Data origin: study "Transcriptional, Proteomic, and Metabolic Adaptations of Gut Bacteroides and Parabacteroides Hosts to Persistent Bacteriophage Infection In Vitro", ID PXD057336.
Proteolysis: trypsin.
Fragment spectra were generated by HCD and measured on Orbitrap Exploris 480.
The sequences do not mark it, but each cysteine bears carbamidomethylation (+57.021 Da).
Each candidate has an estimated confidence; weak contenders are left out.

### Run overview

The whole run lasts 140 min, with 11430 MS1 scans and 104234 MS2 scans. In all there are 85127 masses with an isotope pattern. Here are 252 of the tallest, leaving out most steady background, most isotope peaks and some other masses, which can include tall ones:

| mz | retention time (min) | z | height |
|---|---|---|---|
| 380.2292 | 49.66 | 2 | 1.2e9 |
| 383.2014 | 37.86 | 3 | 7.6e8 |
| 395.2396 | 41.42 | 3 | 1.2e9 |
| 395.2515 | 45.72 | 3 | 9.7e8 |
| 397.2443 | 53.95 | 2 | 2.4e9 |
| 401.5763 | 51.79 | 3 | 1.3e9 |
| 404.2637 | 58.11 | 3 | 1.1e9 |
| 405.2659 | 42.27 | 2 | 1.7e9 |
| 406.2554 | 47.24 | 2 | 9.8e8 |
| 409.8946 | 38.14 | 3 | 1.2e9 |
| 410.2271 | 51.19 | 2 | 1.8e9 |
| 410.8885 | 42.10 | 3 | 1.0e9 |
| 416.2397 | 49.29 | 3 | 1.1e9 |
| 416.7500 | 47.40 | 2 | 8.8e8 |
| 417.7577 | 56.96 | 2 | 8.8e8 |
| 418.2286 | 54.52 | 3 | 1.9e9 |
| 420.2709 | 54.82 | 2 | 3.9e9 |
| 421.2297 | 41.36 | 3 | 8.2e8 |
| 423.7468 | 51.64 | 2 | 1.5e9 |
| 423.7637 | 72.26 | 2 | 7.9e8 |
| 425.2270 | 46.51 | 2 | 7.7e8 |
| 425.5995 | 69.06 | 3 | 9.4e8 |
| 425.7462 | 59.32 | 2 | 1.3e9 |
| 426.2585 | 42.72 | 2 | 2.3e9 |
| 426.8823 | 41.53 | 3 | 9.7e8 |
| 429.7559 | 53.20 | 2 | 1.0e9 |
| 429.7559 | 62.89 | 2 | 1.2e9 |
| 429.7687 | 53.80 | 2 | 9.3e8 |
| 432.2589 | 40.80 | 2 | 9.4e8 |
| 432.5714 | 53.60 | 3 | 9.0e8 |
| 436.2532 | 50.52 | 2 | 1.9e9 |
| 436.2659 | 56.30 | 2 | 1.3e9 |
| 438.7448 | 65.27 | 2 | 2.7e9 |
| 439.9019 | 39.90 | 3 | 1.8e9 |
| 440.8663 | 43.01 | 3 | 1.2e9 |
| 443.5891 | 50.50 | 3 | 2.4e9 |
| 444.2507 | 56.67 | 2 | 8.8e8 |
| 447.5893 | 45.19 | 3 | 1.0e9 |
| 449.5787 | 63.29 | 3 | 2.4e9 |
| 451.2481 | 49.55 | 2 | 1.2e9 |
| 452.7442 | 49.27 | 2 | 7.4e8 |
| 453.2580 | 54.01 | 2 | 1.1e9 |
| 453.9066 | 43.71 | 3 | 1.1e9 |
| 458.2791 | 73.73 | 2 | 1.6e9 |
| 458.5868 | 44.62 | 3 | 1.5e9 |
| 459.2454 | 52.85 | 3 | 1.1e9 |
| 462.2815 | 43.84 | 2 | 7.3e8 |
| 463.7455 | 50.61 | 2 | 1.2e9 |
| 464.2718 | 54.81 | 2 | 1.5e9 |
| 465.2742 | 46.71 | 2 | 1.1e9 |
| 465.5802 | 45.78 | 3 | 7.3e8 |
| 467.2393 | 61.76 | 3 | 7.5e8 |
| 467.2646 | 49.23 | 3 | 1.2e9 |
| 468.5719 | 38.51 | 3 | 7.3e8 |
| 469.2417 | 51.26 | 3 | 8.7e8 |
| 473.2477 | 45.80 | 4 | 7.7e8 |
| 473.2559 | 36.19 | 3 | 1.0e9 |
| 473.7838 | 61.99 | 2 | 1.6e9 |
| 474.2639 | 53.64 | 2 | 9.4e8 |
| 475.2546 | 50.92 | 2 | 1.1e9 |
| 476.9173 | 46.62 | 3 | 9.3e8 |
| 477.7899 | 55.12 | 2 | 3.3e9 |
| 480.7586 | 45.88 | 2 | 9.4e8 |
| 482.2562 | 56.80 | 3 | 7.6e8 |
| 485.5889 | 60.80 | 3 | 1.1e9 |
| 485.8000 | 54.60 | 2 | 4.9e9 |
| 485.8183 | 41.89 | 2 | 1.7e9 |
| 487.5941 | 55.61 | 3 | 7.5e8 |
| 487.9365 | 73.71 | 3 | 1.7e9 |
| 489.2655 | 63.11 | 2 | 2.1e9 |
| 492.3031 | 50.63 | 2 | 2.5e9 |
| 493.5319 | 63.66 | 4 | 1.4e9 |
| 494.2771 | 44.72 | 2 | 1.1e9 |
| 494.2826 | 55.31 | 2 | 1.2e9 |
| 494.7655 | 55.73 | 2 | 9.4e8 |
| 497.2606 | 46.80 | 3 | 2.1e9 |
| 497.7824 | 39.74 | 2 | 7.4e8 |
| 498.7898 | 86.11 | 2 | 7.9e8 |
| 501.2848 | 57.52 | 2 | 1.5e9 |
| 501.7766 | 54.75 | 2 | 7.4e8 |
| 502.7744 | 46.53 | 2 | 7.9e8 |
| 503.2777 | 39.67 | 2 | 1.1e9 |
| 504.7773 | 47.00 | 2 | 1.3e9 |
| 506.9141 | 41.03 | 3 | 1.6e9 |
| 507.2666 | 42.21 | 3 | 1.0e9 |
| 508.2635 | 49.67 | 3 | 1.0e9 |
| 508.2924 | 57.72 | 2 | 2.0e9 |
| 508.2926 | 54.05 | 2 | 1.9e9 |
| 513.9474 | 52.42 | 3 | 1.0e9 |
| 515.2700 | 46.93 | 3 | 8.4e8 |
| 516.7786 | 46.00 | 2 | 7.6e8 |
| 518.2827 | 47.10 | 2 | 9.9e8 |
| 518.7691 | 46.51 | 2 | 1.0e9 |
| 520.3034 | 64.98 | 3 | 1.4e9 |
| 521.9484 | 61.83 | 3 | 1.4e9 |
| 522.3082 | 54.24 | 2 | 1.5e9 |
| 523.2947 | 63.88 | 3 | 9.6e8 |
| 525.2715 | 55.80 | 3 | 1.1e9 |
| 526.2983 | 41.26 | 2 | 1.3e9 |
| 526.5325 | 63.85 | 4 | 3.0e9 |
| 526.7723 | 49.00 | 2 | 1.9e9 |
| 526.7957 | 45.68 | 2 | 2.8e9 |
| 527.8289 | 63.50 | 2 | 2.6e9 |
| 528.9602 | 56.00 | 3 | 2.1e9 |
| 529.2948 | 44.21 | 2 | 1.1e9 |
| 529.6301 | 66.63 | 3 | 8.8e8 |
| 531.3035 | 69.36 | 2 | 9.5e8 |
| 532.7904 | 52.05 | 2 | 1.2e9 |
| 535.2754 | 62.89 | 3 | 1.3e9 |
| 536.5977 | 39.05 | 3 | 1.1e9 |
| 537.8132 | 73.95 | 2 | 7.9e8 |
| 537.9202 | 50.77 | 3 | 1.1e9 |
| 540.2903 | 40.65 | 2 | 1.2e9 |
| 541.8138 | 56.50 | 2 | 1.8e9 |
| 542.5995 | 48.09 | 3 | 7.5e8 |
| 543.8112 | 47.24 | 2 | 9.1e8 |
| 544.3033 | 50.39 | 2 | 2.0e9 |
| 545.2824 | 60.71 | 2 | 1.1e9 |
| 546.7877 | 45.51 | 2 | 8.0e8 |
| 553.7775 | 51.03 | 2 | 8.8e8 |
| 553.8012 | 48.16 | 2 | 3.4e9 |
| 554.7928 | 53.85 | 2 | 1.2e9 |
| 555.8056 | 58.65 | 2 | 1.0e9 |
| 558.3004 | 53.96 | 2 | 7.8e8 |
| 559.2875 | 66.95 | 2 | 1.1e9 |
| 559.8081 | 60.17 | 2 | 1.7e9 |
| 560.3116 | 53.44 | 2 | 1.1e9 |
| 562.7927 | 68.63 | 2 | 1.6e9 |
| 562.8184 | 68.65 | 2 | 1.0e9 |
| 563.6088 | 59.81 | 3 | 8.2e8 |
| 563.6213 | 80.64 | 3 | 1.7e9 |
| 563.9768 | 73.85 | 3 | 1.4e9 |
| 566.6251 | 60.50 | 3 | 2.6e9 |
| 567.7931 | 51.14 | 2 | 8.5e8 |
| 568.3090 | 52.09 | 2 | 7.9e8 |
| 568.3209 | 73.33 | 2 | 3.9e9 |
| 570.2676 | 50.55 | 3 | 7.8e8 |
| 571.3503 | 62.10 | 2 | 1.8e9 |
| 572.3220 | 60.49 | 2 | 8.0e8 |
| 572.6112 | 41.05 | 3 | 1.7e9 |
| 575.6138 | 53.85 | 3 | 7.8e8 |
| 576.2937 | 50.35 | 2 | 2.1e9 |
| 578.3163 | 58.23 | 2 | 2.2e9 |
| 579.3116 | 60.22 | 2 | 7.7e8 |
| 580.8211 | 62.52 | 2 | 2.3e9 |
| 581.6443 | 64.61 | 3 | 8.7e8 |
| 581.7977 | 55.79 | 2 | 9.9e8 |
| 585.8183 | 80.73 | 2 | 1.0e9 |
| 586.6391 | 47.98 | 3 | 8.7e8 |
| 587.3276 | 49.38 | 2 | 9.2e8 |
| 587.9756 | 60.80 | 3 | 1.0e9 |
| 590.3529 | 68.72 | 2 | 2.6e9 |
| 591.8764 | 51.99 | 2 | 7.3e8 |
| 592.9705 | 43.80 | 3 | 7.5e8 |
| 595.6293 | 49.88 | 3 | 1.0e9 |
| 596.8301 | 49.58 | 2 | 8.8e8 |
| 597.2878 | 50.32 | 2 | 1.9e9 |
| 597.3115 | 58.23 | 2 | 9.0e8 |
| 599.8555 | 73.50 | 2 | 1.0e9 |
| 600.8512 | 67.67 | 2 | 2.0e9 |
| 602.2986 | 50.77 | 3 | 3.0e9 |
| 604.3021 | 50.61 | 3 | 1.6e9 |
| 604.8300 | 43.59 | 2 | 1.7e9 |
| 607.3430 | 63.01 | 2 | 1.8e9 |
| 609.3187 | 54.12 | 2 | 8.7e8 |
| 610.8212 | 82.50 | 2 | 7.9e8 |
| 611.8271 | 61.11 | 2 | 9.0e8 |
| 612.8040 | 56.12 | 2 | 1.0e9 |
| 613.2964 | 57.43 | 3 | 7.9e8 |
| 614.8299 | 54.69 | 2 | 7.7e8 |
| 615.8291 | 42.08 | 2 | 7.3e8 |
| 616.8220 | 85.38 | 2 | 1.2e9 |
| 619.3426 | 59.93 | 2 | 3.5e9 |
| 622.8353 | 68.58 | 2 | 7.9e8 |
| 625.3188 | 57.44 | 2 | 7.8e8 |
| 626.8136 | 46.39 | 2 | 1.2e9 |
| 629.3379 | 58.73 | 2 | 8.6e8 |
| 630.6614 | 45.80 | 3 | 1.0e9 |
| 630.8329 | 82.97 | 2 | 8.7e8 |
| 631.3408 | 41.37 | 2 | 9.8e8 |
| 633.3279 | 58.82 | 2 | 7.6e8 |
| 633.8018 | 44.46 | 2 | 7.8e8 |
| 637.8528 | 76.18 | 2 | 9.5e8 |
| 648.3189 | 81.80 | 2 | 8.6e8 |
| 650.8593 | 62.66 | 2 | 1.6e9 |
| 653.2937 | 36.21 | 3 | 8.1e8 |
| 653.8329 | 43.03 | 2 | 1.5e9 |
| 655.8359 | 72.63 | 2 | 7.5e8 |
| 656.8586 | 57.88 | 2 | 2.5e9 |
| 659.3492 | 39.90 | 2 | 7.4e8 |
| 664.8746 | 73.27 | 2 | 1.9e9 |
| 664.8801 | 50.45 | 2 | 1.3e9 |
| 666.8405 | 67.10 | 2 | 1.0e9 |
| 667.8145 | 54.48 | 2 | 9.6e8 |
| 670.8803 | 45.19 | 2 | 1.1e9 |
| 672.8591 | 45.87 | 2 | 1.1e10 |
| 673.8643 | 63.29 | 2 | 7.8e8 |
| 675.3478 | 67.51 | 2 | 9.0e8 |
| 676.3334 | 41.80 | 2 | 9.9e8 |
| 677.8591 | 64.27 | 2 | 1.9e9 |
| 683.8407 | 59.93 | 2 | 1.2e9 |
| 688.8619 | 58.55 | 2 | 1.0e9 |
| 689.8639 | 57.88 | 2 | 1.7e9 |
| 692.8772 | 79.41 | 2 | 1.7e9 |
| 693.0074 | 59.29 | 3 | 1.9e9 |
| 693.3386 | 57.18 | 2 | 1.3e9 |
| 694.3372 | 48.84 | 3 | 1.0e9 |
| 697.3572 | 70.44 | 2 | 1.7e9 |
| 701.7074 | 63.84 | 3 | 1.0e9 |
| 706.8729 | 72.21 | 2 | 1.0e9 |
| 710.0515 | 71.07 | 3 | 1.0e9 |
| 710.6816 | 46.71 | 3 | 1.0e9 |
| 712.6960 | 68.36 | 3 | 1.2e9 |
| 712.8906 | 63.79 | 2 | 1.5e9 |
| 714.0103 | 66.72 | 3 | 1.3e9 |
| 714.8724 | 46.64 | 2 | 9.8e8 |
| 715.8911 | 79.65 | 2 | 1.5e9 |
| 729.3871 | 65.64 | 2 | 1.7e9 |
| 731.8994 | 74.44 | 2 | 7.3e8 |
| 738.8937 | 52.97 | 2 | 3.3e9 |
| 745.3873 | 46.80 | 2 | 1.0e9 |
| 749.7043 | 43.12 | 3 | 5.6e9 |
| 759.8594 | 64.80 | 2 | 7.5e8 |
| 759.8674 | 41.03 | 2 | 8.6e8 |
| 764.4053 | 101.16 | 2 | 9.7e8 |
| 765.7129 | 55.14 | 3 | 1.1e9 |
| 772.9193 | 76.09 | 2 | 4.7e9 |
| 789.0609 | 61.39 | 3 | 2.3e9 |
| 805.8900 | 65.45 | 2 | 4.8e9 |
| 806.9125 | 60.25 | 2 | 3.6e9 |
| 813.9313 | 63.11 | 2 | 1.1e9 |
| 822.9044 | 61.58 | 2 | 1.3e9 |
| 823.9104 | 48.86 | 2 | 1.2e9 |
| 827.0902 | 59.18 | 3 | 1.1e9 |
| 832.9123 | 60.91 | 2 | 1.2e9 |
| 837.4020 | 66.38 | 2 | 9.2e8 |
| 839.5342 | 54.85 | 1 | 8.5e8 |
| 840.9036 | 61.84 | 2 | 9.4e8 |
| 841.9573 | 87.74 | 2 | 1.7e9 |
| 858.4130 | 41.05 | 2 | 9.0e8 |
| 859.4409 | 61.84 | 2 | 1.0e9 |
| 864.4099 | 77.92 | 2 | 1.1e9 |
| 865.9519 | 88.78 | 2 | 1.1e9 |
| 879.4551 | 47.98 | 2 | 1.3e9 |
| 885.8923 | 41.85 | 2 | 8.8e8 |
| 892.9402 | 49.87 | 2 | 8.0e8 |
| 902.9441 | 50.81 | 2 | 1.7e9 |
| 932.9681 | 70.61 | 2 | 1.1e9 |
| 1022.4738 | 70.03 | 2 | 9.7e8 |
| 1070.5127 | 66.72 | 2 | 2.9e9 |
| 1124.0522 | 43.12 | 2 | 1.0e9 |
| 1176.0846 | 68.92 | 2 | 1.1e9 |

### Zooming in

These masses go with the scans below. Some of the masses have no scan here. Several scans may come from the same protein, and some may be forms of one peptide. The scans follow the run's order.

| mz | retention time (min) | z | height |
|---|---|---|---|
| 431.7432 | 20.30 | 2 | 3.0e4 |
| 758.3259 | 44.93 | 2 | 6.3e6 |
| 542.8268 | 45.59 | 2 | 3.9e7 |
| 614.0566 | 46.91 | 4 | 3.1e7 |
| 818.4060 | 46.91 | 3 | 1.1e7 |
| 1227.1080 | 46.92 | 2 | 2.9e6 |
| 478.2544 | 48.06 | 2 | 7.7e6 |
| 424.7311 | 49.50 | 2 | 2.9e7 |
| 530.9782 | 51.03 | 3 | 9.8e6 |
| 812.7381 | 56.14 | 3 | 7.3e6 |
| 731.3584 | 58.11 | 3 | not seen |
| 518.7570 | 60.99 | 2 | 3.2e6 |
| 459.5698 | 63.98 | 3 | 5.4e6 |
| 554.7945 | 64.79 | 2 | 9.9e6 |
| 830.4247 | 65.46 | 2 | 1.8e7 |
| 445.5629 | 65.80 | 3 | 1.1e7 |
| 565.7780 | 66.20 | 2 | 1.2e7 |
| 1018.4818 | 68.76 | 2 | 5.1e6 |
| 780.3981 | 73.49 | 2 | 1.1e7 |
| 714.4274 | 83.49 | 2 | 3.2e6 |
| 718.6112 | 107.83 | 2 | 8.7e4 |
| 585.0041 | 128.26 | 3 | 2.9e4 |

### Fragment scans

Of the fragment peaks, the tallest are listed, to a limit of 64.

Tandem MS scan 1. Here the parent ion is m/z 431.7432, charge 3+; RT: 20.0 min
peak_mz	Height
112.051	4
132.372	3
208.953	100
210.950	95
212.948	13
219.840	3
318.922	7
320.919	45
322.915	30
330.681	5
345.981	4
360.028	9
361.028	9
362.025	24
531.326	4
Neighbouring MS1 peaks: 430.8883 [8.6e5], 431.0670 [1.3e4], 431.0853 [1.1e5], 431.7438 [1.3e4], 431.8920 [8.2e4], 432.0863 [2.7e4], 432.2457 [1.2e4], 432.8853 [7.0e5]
First choice: no reliable match

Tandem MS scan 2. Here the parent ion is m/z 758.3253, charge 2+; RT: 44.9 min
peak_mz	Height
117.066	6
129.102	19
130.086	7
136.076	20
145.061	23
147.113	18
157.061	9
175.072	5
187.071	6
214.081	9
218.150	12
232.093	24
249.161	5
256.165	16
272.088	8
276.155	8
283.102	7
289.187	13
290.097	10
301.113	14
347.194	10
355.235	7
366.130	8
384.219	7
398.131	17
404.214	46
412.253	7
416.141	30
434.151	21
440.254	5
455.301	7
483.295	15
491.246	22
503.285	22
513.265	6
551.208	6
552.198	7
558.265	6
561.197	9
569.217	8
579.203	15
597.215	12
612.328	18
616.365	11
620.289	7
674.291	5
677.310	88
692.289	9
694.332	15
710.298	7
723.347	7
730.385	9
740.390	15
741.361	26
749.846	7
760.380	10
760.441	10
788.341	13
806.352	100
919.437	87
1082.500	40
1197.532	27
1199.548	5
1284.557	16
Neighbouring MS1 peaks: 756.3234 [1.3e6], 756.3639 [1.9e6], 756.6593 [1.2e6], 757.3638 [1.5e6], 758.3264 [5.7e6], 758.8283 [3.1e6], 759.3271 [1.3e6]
First choice: SGSSDYLEGESDAAK (secure, 99%)
From: Sigma-54-dependent Fis family transcriptional regulator (DWX27_10735, A0A3E4KPB8, Bacteroides intestinalis)
Peak identities: a2 (117.07), y1-H2O (129.10), y1-NH3 (130.09), immonium Y (136.08), b2 (145.06), y1 (147.11), int SS-H2O (157.06), int SS (175.07), int EG (187.07), b3-H2O (214.08), y2 (218.15), b3 (232.09), int SSD-H2O (272.09), y3 (289.19), int SSD (290.10), b4-H2O (301.11), int SDY (366.13), y4 (404.21), b5-H2O (416.14), b5 (434.15), y5 (491.25), a6 (569.22), b6-H2O (579.20), b6 (597.22), y6 (620.29), y7 (677.31), b7-H2O (692.29), b7 (710.30), y8-H2O (788.34), y8 (806.35), y9 (919.44), y10 (1082.50), y11 (1197.53), y12 (1284.56)

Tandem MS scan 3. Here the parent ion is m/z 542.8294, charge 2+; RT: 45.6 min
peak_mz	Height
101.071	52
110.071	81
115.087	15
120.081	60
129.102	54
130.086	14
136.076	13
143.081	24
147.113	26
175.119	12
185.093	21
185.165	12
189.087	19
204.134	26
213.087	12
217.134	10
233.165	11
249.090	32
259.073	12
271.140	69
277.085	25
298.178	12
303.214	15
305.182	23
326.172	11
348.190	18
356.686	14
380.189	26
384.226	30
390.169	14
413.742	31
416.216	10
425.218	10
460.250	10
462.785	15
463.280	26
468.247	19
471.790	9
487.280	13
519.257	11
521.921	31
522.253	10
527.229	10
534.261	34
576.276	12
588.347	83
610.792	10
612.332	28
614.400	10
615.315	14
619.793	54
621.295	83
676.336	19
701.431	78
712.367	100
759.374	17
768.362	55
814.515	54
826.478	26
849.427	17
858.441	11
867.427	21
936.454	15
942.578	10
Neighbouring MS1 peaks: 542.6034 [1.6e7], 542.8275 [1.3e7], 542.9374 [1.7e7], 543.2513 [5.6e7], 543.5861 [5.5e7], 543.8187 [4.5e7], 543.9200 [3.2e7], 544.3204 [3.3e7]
First choice: AAQLLGIDRK (secure, 99%)
From: Sigma-54-dependent Fis family transcriptional regulator (DWX27_10735, A0A3E4KPB8, Bacteroides intestinalis)
Peak identities: immonium Q (101.07), a2 (115.09), y1-H2O (129.10), y1-NH3 (130.09), b2 (143.08), y1 (147.11), b3 (271.14), y2 (303.21), b4 (384.23), y8-H2O^2+ (462.79), y8-NH3^2+ (463.28), y8^2+ (471.79), y5 (588.35), y6 (701.43), y7 (814.52), y8 (942.58)
Looks chimeric with: SEKAPVM[Oxidation]VFSGTNSR, charge 3, m/z 542.60; its peaks: y1 (175.12), b4 (416.22), y5 (534.26), b6 (612.33), y6 (621.30), b7 (759.37), y7 (768.36), b8 (858.44), y8 (867.43)

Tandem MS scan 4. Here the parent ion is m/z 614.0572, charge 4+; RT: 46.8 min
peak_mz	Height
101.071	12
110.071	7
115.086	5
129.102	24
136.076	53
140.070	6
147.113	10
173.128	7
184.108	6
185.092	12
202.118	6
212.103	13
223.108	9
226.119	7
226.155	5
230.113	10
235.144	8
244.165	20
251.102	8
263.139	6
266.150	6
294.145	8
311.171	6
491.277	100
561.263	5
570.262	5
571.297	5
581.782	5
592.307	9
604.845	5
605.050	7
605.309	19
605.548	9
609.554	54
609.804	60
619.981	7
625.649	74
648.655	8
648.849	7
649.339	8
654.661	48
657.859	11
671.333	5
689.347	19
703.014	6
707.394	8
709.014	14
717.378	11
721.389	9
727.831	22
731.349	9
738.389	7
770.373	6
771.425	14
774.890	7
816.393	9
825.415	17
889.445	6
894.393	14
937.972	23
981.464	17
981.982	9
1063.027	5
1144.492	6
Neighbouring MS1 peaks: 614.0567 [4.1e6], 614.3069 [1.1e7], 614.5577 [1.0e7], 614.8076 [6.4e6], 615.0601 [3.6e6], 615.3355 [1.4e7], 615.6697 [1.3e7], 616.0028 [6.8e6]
First choice: QTVYSPQTDHLSDPNRPSVSPK (secure, 99%)
From: Sigma-54-dependent Fis family transcriptional regulator (DWX27_10735, A0A3E4KPB8, Bacteroides intestinalis)
Peak identities: a1 (101.07), immonium H (110.07), y1-H2O (129.10), immonium Y (136.08), y1 (147.11), int SP (185.09), a2 (202.12), b2-H2O (212.10), int YS-CO (223.11), int PQ (226.12), y2-H2O (226.16), b2 (230.11), int VY-CO (235.14), y2 (244.17), int YS (251.10), int VY (263.14), b3-H2O (311.17), y9^2+ (491.28), b5-H2O (561.26), b10-H2O^2+ (570.26), y11^2+ (592.31), parent-H2O^4+ (609.55), parent-NH3^4+ (609.80), y17^3+ (625.65), y12^2+ (648.85), y18^3+ (654.66), y19^3+ (709.01), y13^2+ (717.38), b13-H2O^2+ (727.83), y14^2+ (774.89), y15^2+ (825.42), y16^2+ (889.45), y17^2+ (937.97), y19^2+ (1063.03)

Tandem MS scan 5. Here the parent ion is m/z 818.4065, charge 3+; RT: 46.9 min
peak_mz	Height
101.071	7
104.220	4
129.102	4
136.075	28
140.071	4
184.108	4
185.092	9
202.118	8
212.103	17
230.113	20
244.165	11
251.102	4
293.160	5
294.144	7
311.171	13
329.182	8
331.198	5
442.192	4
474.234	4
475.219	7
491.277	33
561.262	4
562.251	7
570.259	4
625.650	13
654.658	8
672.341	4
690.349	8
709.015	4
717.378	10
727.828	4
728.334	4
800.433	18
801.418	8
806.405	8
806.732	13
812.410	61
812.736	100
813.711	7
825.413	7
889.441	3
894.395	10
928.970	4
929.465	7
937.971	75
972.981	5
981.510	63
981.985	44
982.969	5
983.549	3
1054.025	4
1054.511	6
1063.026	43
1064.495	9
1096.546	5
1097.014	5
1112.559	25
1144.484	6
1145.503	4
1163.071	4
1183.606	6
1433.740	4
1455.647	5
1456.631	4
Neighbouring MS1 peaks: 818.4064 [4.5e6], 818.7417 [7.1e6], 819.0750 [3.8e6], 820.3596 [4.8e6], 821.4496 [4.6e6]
Same neutral mass as scan 4, at another charge and at about the same time. The peaks in common include that scan's y2, y9^2+, y13^2+, y15^2+, y16^2+, y17^2+, y19^2+ and y19^3+.
First choice: QTVYSPQTDHLSDPNRPSVSPK (secure, 99%)
From: Sigma-54-dependent Fis family transcriptional regulator (DWX27_10735, A0A3E4KPB8, Bacteroides intestinalis)
Peak identities: a1 (101.07), y1-H2O (129.10), immonium Y (136.08), int SP (185.09), a2 (202.12), b2-H2O (212.10), b2 (230.11), y2 (244.17), int YS (251.10), b3-H2O (311.17), b3 (329.18), y3 (331.20), int PQTD (442.19), b4-H2O (474.23), b4-NH3 (475.22), y9^2+ (491.28), b5-H2O (561.26), b5-NH3 (562.25), b10-H2O^2+ (570.26), y19^3+ (709.02), y13^2+ (717.38), b13-H2O^2+ (727.83), b13-H2O^2+ isotope (728.33), parent-H2O^3+ (812.41), parent-NH3^3+ (812.74), y15^2+ (825.41), y16^2+ (889.44), y17-H2O^2+ (928.97), y17-NH3^2+ (929.47), y17^2+ (937.97), y18-NH3^2+ (972.98), y19-NH3^2+ (1054.51), y19^2+ (1063.03), b20-NH3^2+ (1097.01), y20^2+ (1112.56), y21^2+ (1163.07), y11 (1183.61), y13 (1433.74), b13-NH3 (1455.65)

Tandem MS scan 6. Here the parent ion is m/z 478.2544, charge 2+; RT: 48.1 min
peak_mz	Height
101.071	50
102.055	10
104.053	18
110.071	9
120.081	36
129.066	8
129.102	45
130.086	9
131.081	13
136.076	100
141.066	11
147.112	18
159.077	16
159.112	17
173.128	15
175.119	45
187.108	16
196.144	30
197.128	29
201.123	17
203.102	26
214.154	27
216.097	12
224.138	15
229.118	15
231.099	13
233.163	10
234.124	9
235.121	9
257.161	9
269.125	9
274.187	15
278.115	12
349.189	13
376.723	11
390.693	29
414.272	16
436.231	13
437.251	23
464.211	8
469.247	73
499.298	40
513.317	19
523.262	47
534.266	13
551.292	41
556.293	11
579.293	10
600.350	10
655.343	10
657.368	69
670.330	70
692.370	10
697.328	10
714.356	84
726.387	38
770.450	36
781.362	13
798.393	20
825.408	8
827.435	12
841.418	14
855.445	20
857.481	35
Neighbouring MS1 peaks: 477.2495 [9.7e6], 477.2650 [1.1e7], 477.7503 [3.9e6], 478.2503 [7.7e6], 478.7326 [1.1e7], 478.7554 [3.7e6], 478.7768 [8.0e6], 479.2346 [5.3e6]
First choice: QLYNYVR (secure, 99%)
From: Sigma-54-dependent Fis family transcriptional regulator (DWX27_10735, A0A3E4KPB8, Bacteroides intestinalis)
Peak identities: a1 (101.07), immonium Y (136.08), y1 (175.12), a2 (214.15), b2-H2O (224.14), y2-NH3 (257.16), y2 (274.19), y3 (437.25), parent-H2O^2+ (469.25), y4-NH3 (534.27), y4 (551.29), y5-NH3 (697.33), y5 (714.36), y6 (827.44)
Looks chimeric with: VSLGTPQVR, charge 2, m/z 478.78; its peaks: b2 (187.11), y4 (499.30), y5 (600.35), y6 (657.37), y7 (770.45), y8 (857.48)

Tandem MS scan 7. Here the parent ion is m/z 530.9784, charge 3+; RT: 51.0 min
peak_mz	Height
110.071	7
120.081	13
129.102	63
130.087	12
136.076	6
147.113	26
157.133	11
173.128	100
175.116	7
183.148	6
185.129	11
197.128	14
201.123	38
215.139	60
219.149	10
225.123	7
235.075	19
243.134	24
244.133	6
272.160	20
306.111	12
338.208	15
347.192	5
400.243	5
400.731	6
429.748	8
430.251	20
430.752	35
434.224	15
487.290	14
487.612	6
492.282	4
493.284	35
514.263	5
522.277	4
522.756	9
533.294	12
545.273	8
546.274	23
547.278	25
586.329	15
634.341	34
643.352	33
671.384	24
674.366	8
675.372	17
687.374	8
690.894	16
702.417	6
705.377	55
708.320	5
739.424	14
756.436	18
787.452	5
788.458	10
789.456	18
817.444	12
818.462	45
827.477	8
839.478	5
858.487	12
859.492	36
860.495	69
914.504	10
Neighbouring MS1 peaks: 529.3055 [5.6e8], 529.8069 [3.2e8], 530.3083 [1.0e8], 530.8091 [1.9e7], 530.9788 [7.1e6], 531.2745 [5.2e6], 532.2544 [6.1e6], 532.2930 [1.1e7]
First choice: no peptide assigned
Several fragments fit a peptide of similar m/z: EIIATVSAEK, charge 2, m/z 530.80; its peaks: y1 (147.11), b2 (243.13), y3 (347.19), y4 (434.22), y5 (533.29), y6 (634.34), y7 (705.38), y8 (818.46)

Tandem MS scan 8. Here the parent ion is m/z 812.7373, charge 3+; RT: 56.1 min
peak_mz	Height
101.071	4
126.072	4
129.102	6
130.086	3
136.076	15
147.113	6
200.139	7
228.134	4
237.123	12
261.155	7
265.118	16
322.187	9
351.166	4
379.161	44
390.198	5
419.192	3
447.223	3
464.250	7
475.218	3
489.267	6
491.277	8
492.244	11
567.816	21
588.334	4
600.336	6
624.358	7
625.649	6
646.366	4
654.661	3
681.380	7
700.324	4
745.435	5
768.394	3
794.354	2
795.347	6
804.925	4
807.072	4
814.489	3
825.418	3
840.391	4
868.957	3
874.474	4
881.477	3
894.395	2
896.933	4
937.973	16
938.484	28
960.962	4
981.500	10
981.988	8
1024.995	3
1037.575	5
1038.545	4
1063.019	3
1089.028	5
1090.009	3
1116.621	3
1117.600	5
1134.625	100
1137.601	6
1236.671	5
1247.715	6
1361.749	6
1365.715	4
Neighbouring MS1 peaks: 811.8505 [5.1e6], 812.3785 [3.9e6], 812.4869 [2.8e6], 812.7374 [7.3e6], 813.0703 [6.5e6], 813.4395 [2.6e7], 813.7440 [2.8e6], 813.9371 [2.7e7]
Compared with scan 5, this peptide measures about 17.01 Da lighter. The peaks in common include scan 5's y9^2+, y15^2+, y17^2+ and y19^2+.
First choice: [Gln->pyro-Glu]-QTVYSPQTDHLSDPNRPSVSPK (probable, 90%)
From: Sigma-54-dependent Fis family transcriptional regulator (DWX27_10735, A0A3E4KPB8, Bacteroides intestinalis)
Peak identities: immonium Q (101.07), y1-H2O (129.10), y1-NH3 (130.09), immonium Y (136.08), y1 (147.11), a4 (447.22), b4 (475.22), y9^2+ (491.28), y15^2+ (825.42), y17^2+ (937.97), y19^2+ (1063.02)
Looks chimeric with: TYNLPVGGHVVVENK, charge 2, m/z 813.44; its peaks: y2 (261.16), b2 (265.12), b3 (379.16), y3 (390.20), y4 (489.27), b4 (492.24), y5 (588.33), y10 (1037.58), y11 (1134.63), b11 (1137.60), b12 (1236.67), y12 (1247.72), y13 (1361.75), b13 (1365.72)

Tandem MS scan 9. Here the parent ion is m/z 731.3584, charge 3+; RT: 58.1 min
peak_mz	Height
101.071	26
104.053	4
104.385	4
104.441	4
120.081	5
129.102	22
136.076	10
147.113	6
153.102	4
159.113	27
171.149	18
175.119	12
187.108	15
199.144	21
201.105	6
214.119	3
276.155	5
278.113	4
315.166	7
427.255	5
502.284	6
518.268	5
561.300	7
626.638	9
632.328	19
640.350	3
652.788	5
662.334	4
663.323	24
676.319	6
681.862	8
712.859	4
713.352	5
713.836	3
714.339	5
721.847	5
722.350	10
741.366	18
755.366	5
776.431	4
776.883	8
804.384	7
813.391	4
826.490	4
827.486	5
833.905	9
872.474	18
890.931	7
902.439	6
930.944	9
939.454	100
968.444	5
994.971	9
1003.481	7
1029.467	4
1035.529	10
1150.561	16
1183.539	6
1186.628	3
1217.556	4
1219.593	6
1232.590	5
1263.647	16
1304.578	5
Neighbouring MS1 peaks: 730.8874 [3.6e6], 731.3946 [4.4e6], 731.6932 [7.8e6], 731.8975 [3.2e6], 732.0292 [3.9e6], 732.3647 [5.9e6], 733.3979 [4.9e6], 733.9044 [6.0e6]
First choice: SVQPNNAGTAFFQVNDGNRR (secure, 99%)
From: Uncharacterized protein (DWX27_13675, A0A3E4KXT1, Bacteroides intestinalis)
Peak identities: immonium Q (101.07), immonium F (120.08), a2 (159.11), y1 (175.12), b2 (187.11), int VN (214.12), b3 (315.17), y4 (502.28), y17^3+ (626.64), y11^2+ (662.33), y12^2+ (712.86), y13^2+ (741.37), y14^2+ (776.88), y7-NH3 (813.39), y15^2+ (833.91), y16^2+ (890.93), y17-NH3^2+ (930.94), y17^2+ (939.45), y18-NH3^2+ (994.97), y18^2+ (1003.48), b12-NH3 (1217.56)
Looks chimeric with: VVIDYPKLEEEK, charge 2, m/z 731.40; its peaks: y1 (147.11), b2 (199.14), y2 (276.16), b4 (427.26), y7 (872.47), y8 (1035.53), y9 (1150.56), b10 (1186.63), y10 (1263.65)

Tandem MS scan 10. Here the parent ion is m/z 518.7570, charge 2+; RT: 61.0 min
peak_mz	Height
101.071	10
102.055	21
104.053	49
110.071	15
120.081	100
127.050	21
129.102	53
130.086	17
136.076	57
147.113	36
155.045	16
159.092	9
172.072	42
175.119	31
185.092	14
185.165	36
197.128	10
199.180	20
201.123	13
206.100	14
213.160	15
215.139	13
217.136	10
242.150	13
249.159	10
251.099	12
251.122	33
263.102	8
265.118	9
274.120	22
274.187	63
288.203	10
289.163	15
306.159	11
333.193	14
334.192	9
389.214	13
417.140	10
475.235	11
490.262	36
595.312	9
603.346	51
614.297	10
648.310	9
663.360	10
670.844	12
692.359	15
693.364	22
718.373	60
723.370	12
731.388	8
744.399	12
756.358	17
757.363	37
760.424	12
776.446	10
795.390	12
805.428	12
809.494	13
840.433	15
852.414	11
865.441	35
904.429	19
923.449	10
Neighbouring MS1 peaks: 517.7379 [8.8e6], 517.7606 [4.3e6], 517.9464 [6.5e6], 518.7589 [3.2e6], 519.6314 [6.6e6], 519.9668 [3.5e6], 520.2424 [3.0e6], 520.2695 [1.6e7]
First choice: GNFDLTDVR (secure, 99%)
From: Uncharacterized protein (DWX27_13675, A0A3E4KXT1, Bacteroides intestinalis)
Peak identities: immonium F (120.08), b2-NH3 (155.05), b2 (172.07), y1 (175.12), y2 (274.19), y3 (389.21), b4-NH3 (417.14), y4 (490.26), y5 (603.35), y6 (718.37), y7 (865.44)

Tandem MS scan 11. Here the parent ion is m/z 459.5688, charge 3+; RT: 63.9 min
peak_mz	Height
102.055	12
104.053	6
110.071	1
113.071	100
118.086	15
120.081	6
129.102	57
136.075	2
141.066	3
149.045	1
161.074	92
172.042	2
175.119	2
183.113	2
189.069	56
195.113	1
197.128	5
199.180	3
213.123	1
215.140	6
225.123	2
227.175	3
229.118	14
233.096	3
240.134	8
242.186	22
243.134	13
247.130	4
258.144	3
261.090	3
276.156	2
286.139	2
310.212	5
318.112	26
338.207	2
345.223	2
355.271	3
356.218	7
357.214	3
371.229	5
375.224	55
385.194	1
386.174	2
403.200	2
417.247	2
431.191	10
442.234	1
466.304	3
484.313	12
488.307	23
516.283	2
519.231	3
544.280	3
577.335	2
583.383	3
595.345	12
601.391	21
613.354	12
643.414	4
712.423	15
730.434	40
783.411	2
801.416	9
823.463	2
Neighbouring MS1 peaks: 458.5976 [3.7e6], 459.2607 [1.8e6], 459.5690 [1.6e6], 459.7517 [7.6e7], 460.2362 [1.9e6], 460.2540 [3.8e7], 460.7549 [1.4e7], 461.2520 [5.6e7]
First choice: none found
Several fragments fit a peptide of similar m/z: GMELIKEV, charge 2, m/z 459.75; its peaks: y1 (118.09), b2 (189.07), y2 (247.13), b3 (318.11), y3 (375.22), y4 (488.31), b5 (544.28), y5 (601.39), y6 (730.43), b7 (801.42)

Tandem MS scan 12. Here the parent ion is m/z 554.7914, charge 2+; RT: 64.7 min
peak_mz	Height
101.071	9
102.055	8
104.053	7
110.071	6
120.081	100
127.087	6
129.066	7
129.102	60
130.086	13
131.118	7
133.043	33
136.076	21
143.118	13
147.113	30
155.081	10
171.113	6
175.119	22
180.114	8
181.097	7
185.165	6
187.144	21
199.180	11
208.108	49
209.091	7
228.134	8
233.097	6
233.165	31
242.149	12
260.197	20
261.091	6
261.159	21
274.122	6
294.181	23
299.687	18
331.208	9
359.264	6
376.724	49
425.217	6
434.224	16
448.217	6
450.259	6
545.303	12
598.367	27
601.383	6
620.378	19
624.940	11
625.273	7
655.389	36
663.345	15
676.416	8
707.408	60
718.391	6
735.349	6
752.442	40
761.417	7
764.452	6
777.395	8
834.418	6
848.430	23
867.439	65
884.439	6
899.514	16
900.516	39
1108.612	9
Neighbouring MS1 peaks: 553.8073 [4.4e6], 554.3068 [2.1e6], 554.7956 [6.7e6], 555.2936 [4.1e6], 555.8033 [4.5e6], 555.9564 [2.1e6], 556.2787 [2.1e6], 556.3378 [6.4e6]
First choice: AGLCSGGFVLK (probable, 90%)
From: Uncharacterized protein (DWX27_13675, A0A3E4KXT1, Bacteroides intestinalis)
Peak identities: a2 (101.07), immonium F (120.08), b2 (129.07), y1-H2O (129.10), y1-NH3 (130.09), immonium C(cam) (133.04), y1 (147.11), b3 (242.15), y2 (260.20), y3 (359.26), y8-H2O^2+ (425.22), y8^2+ (434.22), y6 (620.38), y7 (707.41), y8 (867.44)

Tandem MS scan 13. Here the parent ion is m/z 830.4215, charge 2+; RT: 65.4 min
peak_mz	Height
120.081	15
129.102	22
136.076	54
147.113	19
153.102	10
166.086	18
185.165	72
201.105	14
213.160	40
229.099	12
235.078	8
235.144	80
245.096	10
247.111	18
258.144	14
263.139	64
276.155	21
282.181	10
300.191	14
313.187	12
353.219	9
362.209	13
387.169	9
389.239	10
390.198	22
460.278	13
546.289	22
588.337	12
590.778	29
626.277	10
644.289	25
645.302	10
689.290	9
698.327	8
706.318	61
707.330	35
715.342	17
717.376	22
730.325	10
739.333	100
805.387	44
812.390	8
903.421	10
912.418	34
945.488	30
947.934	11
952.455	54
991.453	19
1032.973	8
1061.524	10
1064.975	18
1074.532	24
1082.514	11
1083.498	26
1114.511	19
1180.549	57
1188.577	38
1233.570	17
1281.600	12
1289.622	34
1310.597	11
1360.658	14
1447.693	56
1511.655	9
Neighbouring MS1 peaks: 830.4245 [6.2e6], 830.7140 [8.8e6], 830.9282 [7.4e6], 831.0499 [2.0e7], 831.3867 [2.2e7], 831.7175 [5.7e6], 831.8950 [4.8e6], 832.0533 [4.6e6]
First choice: LVSATNEDLEQAIEK (secure, 99%)
From: Sigma-54-dependent Fis family transcriptional regulator (DWX27_10735, A0A3E4KPB8, Bacteroides intestinalis)
Peak identities: y1-H2O (129.10), y1 (147.11), a2 (185.17), b2 (213.16), y2-H2O (258.14), y2 (276.16), b3-H2O (282.18), b3 (300.19), int QAI (313.19), b4-H2O (353.22), y3 (389.24), y4 (460.28), y5 (588.34), y13-H2O^2+ (715.34), y6 (717.38), y8 (945.49), y9 (1074.53), y10 (1188.58), y11 (1289.62), y12 (1360.66), y13 (1447.69)
Looks chimeric with: YVVM[Oxidation]SAPSKDDTPMFVCGVNEK, charge 3, m/z 830.72; its peaks: b2 (263.14), b3 (362.21), y3 (390.20), y5 (546.29), y6 (706.32), y7 (805.39), y8 (952.46), y9 (1083.50), y10 (1180.55), y11 (1281.60), b12 (1310.60), y13 (1511.66)

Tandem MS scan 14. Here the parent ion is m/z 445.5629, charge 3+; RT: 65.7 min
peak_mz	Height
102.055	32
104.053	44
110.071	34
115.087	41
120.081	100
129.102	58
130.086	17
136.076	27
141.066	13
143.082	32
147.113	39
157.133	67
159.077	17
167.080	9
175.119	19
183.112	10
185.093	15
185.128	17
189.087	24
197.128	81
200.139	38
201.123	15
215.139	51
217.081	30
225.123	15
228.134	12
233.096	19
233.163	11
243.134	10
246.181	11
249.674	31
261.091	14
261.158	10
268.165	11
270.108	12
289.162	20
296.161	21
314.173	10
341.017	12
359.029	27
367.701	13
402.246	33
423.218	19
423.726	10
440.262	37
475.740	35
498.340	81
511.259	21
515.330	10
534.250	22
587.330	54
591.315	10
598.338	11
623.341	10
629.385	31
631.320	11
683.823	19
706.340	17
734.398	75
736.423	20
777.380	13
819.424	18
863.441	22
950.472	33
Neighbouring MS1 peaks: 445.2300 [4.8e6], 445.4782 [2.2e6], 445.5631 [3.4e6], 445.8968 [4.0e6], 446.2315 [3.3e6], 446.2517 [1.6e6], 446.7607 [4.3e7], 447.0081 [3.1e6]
First choice: ELAASEFFGHVK (secure, 99%)
From: Sigma-54-dependent Fis family transcriptional regulator (DWX27_10735, A0A3E4KPB8, Bacteroides intestinalis)
Peak identities: a1 (102.06), immonium H (110.07), immonium F (120.08), y1-H2O (129.10), y1-NH3 (130.09), y1 (147.11), a2 (215.14), b2-H2O (225.12), b2 (243.13), y2 (246.18), b3-H2O (296.16), b3 (314.17), y6^2+ (367.70), y7-H2O^2+ (423.22), y4 (440.26), y8^2+ (475.74), y9^2+ (511.26), y5 (587.33), y6 (734.40), y7 (863.44), y8 (950.47)

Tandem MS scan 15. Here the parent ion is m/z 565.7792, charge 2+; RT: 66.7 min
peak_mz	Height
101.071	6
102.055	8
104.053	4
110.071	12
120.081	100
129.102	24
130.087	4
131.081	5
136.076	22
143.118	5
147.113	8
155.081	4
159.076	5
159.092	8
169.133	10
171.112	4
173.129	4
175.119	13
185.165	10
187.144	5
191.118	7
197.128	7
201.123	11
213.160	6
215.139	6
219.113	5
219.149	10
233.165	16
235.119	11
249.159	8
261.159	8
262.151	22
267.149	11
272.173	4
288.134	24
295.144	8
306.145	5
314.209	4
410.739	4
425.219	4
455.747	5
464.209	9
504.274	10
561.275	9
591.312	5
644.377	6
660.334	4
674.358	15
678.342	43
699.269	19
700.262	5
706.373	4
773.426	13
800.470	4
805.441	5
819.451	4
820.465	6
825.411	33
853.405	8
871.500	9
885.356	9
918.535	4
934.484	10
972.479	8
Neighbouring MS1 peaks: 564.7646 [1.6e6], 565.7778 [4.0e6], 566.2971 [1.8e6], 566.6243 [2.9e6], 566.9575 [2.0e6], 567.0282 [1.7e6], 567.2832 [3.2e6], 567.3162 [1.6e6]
First choice: GTFFLTSDSR (secure, 99%)
From: Lipoprotein (DWW10_14675, A0A412Y590, Bacteroides intestinalis)
Peak identities: immonium F (120.08), a2 (131.08), b2 (159.08), y1 (175.12), y2 (262.15), b3-H2O (288.13), b3 (306.15), y4 (464.21), y6-H2O (660.33), y6 (678.34), y7 (825.41), y8 (972.48)

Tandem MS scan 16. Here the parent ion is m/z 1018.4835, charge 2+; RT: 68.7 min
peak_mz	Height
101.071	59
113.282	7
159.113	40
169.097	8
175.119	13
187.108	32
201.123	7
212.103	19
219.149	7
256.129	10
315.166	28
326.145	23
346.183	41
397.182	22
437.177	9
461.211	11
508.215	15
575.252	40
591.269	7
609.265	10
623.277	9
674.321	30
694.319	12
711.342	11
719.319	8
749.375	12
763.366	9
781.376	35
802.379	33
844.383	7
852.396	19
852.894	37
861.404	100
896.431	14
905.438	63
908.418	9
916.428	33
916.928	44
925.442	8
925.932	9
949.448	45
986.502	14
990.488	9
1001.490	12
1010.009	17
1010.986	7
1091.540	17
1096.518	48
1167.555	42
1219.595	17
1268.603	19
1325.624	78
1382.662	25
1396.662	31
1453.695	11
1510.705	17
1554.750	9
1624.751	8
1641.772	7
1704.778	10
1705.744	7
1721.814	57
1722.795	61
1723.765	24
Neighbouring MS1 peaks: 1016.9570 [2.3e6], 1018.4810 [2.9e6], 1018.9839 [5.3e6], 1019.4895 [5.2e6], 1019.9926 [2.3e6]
Relative to scan 9, the neutral mass is about 156.10 Da lighter. Shared peaks include scan 9's b2, b3 and y1. Moved by the same mass, divided by the ion's charge: that scan's y4 to 346.18 (y3 here), y17^2+ to 861.40 (y16^2+ here), y18^2+ to 925.44 (y17^2+ here).
First choice: SVQPNNAGTAFFQVNDGNR (secure, 99%)
From: Uncharacterized protein (DWX27_13675, A0A3E4KXT1, Bacteroides intestinalis)
Peak identities: immonium Q (101.07), a2 (159.11), b2-H2O (169.10), y1 (175.12), b2 (187.11), int PN (212.10), b3 (315.17), int PNN (326.15), y3 (346.18), int PNNA (397.18), y4 (461.21), y5 (575.25), b6-NH3 (623.28), y6 (674.32), b7-NH3 (694.32), b7 (711.34), y7 (802.38), y16-NH3^2+ (852.89), y16^2+ (861.40), y17-H2O^2+ (916.43), y17-NH3^2+ (916.93), y17^2+ (925.44), y8 (949.45), y9 (1096.52), y10 (1167.56), y11 (1268.60), y12 (1325.62), y13 (1396.66), y14 (1510.71), y15 (1624.75), y16-NH3 (1704.78), y16 (1721.81)

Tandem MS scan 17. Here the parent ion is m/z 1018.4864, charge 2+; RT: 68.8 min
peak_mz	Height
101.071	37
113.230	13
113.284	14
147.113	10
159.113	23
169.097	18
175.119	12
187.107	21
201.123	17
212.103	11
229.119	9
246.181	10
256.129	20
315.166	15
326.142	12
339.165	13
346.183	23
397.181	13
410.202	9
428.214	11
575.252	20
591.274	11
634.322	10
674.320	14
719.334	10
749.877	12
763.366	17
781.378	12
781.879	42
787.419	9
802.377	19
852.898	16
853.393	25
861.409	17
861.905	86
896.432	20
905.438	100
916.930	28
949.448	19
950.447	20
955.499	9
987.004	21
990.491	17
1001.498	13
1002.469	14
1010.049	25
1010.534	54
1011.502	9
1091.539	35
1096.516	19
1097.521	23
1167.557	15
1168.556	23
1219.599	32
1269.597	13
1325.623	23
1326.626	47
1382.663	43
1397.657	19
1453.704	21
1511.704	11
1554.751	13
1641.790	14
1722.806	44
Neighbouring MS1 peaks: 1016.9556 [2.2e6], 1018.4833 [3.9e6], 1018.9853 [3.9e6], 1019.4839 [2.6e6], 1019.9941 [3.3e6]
Same precursor as scan 16 and at about the same time. Shared peaks include that scan's y5, y6, y7, y8, y9, y10, y12 and y16^2+.
First choice: SVQPNNAGTAFFQVNDGNR (secure, 99%)
From: Uncharacterized protein (DWX27_13675, A0A3E4KXT1, Bacteroides intestinalis)
Peak identities: immonium Q (101.07), a2 (159.11), b2-H2O (169.10), y1 (175.12), b2 (187.11), b3 (315.17), y3 (346.18), int PNNA (397.18), y5 (575.25), y6 (674.32), y7 (802.38), y16^2+ (861.41), y8 (949.45), y8 isotope (950.45), y9 (1096.52), y9 isotope (1097.52), y10 (1167.56), y12 (1325.62)

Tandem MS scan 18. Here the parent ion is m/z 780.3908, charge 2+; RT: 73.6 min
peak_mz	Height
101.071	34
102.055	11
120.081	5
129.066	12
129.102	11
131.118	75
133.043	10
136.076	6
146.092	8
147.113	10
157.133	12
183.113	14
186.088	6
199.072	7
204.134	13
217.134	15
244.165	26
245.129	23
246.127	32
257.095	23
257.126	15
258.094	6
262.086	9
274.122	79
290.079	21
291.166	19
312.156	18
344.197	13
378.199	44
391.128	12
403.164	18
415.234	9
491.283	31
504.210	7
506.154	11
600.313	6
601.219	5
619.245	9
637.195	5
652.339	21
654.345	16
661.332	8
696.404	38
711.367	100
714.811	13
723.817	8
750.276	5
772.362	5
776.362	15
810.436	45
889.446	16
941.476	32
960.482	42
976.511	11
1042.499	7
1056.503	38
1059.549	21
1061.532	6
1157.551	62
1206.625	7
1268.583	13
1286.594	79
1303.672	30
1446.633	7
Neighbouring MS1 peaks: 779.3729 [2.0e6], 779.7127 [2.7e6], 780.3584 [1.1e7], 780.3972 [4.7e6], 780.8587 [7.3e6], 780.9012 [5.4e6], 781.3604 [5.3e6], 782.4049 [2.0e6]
First choice: AGQPFVAIDCGSIPK (probable, 90%)
From: Sigma-54-dependent Fis family transcriptional regulator (DWX27_10735, A0A3E4KPB8, Bacteroides intestinalis)
Peak identities: a2 (101.07), immonium F (120.08), b2 (129.07), y1-H2O (129.10), immonium C(cam) (133.04), y1 (147.11), y2 (244.17), b3 (257.13), int PFV (344.20), int PFVA (415.23), b6 (600.31), y12^2+ (652.34), y6 (661.33), y7 (776.36), y8 (889.45), y9 (960.48), y10 (1059.55), y11 (1206.63), y12 (1303.67)
Looks chimeric with: LCETDMVGYLSSGK, charge 2, m/z 780.36; its peaks: y2 (204.13), b2 (274.12), y3 (291.17), y4 (378.20), b3 (403.16), y5 (491.28), b4 (504.21), y6 (654.35), y7 (711.37), b6 (750.28), y8 (810.44), y9 (941.48), y10 (1056.50), y11 (1157.55), y12 (1286.59)

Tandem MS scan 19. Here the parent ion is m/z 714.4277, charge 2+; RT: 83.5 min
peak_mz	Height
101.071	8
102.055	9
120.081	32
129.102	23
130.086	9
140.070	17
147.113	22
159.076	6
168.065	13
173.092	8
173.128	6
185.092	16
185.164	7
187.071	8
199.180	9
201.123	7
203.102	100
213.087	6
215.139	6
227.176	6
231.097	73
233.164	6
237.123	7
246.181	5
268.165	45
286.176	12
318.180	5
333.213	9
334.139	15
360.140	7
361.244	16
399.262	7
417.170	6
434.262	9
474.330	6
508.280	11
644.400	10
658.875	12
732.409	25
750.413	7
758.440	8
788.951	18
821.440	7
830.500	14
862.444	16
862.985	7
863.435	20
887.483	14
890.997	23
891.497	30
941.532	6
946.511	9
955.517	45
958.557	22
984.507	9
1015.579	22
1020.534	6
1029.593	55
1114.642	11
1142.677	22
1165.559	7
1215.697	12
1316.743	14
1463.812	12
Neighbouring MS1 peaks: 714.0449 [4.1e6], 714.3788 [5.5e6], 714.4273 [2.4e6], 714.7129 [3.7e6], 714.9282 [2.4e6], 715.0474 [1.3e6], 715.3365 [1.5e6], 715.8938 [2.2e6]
First choice: ATLLAQDQLITLK (secure, 99%)
From: Sigma-54-dependent Fis family transcriptional regulator (DWX27_10735, A0A3E4KPB8, Bacteroides intestinalis)
Peak identities: immonium Q (101.07), y1-H2O (129.10), y1-NH3 (130.09), y1 (147.11), b2 (173.09), b3-H2O (268.17), b3 (286.18), y3 (361.24), b4 (399.26), y4 (474.33), y7 (830.50), y8-NH3 (941.53), y8 (958.56), y9 (1029.59), y10 (1142.68)
Looks chimeric with: TEEGFIFTTVKENPITSVK, charge 3, m/z 714.04; its peaks: b2 (231.10), y2 (246.18), y3 (333.21), b3 (360.14), y4 (434.26), y6 (644.40), y7 (758.44), y8 (887.48), y9 (1015.58), y10 (1114.64), y11 (1215.70), y12 (1316.74), y13 (1463.81)

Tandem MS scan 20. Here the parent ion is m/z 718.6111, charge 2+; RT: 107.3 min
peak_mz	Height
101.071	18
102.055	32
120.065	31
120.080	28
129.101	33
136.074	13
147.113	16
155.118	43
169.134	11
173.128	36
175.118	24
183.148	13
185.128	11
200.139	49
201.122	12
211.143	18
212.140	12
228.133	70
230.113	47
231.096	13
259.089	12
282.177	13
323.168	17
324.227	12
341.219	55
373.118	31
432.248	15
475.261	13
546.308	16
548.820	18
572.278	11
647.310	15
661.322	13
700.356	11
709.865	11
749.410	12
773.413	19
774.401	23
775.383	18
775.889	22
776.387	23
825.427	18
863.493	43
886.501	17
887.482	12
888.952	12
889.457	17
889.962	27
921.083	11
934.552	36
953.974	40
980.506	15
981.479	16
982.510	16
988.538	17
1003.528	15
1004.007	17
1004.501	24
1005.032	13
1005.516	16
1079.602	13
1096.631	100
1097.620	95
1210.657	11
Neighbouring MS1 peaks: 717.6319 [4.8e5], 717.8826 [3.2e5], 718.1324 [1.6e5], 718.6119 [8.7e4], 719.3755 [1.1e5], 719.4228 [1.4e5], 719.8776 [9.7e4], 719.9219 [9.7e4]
First choice: no confident match

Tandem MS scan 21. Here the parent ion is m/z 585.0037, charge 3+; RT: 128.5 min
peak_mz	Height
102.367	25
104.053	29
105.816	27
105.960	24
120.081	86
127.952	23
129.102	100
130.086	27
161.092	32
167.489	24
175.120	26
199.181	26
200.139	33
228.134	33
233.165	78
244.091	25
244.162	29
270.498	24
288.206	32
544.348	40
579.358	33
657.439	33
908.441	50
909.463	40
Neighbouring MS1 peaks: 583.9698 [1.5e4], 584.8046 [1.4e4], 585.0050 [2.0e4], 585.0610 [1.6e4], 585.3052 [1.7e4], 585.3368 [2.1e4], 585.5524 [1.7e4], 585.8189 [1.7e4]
First choice: no confident match

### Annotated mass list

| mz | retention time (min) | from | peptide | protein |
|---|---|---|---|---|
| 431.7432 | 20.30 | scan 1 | unknown | - |
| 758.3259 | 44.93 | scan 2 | SGSSDYLEGESDAAK | Sigma-54-dependent Fis family transcriptional regulator (A0A3E4KPB8) |
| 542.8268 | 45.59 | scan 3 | AAQLLGIDRK | Sigma-54-dependent Fis family transcriptional regulator (A0A3E4KPB8) |
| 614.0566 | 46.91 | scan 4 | QTVYSPQTDHLSDPNRPSVSPK | Sigma-54-dependent Fis family transcriptional regulator (A0A3E4KPB8) |
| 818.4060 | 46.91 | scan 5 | QTVYSPQTDHLSDPNRPSVSPK | Sigma-54-dependent Fis family transcriptional regulator (A0A3E4KPB8) |
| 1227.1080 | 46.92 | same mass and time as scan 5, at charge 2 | QTVYSPQTDHLSDPNRPSVSPK | Sigma-54-dependent Fis family transcriptional regulator (A0A3E4KPB8) |
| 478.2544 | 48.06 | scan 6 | QLYNYVR | Sigma-54-dependent Fis family transcriptional regulator (A0A3E4KPB8) |
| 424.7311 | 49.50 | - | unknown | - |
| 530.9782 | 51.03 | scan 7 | unknown | - |
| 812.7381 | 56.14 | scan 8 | [Gln->pyro-Glu]-QTVYSPQTDHLSDPNRPSVSPK | Sigma-54-dependent Fis family transcriptional regulator (A0A3E4KPB8) |
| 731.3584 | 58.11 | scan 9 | SVQPNNAGTAFFQVNDGNRR | Uncharacterized protein (A0A3E4KXT1) |
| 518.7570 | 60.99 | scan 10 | GNFDLTDVR | Uncharacterized protein (A0A3E4KXT1) |
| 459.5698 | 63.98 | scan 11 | unknown | - |
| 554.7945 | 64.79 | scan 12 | AGLCSGGFVLK | Uncharacterized protein (A0A3E4KXT1) |
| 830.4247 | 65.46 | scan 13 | LVSATNEDLEQAIEK | Sigma-54-dependent Fis family transcriptional regulator (A0A3E4KPB8) |
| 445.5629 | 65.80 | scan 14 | ELAASEFFGHVK | Sigma-54-dependent Fis family transcriptional regulator (A0A3E4KPB8) |
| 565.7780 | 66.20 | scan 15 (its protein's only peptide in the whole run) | GTFFLTSDSR | Lipoprotein (A0A412Y590) (rests on one peptide) |
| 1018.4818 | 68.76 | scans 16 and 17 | SVQPNNAGTAFFQVNDGNR | Uncharacterized protein (A0A3E4KXT1) |
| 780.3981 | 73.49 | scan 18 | AGQPFVAIDCGSIPK | Sigma-54-dependent Fis family transcriptional regulator (A0A3E4KPB8) |
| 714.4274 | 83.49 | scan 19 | ATLLAQDQLITLK | Sigma-54-dependent Fis family transcriptional regulator (A0A3E4KPB8) |
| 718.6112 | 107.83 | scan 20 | unknown | - |
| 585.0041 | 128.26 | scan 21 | unknown | - |

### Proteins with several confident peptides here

- Scans 2, 3, 4, 5, 6, 8, 13, 14, 18 and 19: 8 peptides of Sigma-54-dependent Fis family transcriptional regulator (DWX27_10735, A0A3E4KPB8, Bacteroides intestinalis). These scans cover residues 126-147, 165-186, 219-245, 307-321, 398-410 and 451-460 of its 473 residues.
- Scans 9, 10, 12, 16 and 17: 4 peptides of Uncharacterized protein (DWX27_13675, A0A3E4KXT1, Bacteroides intestinalis). These scans cover residues 116-126 and 147-175 of its 321 residues.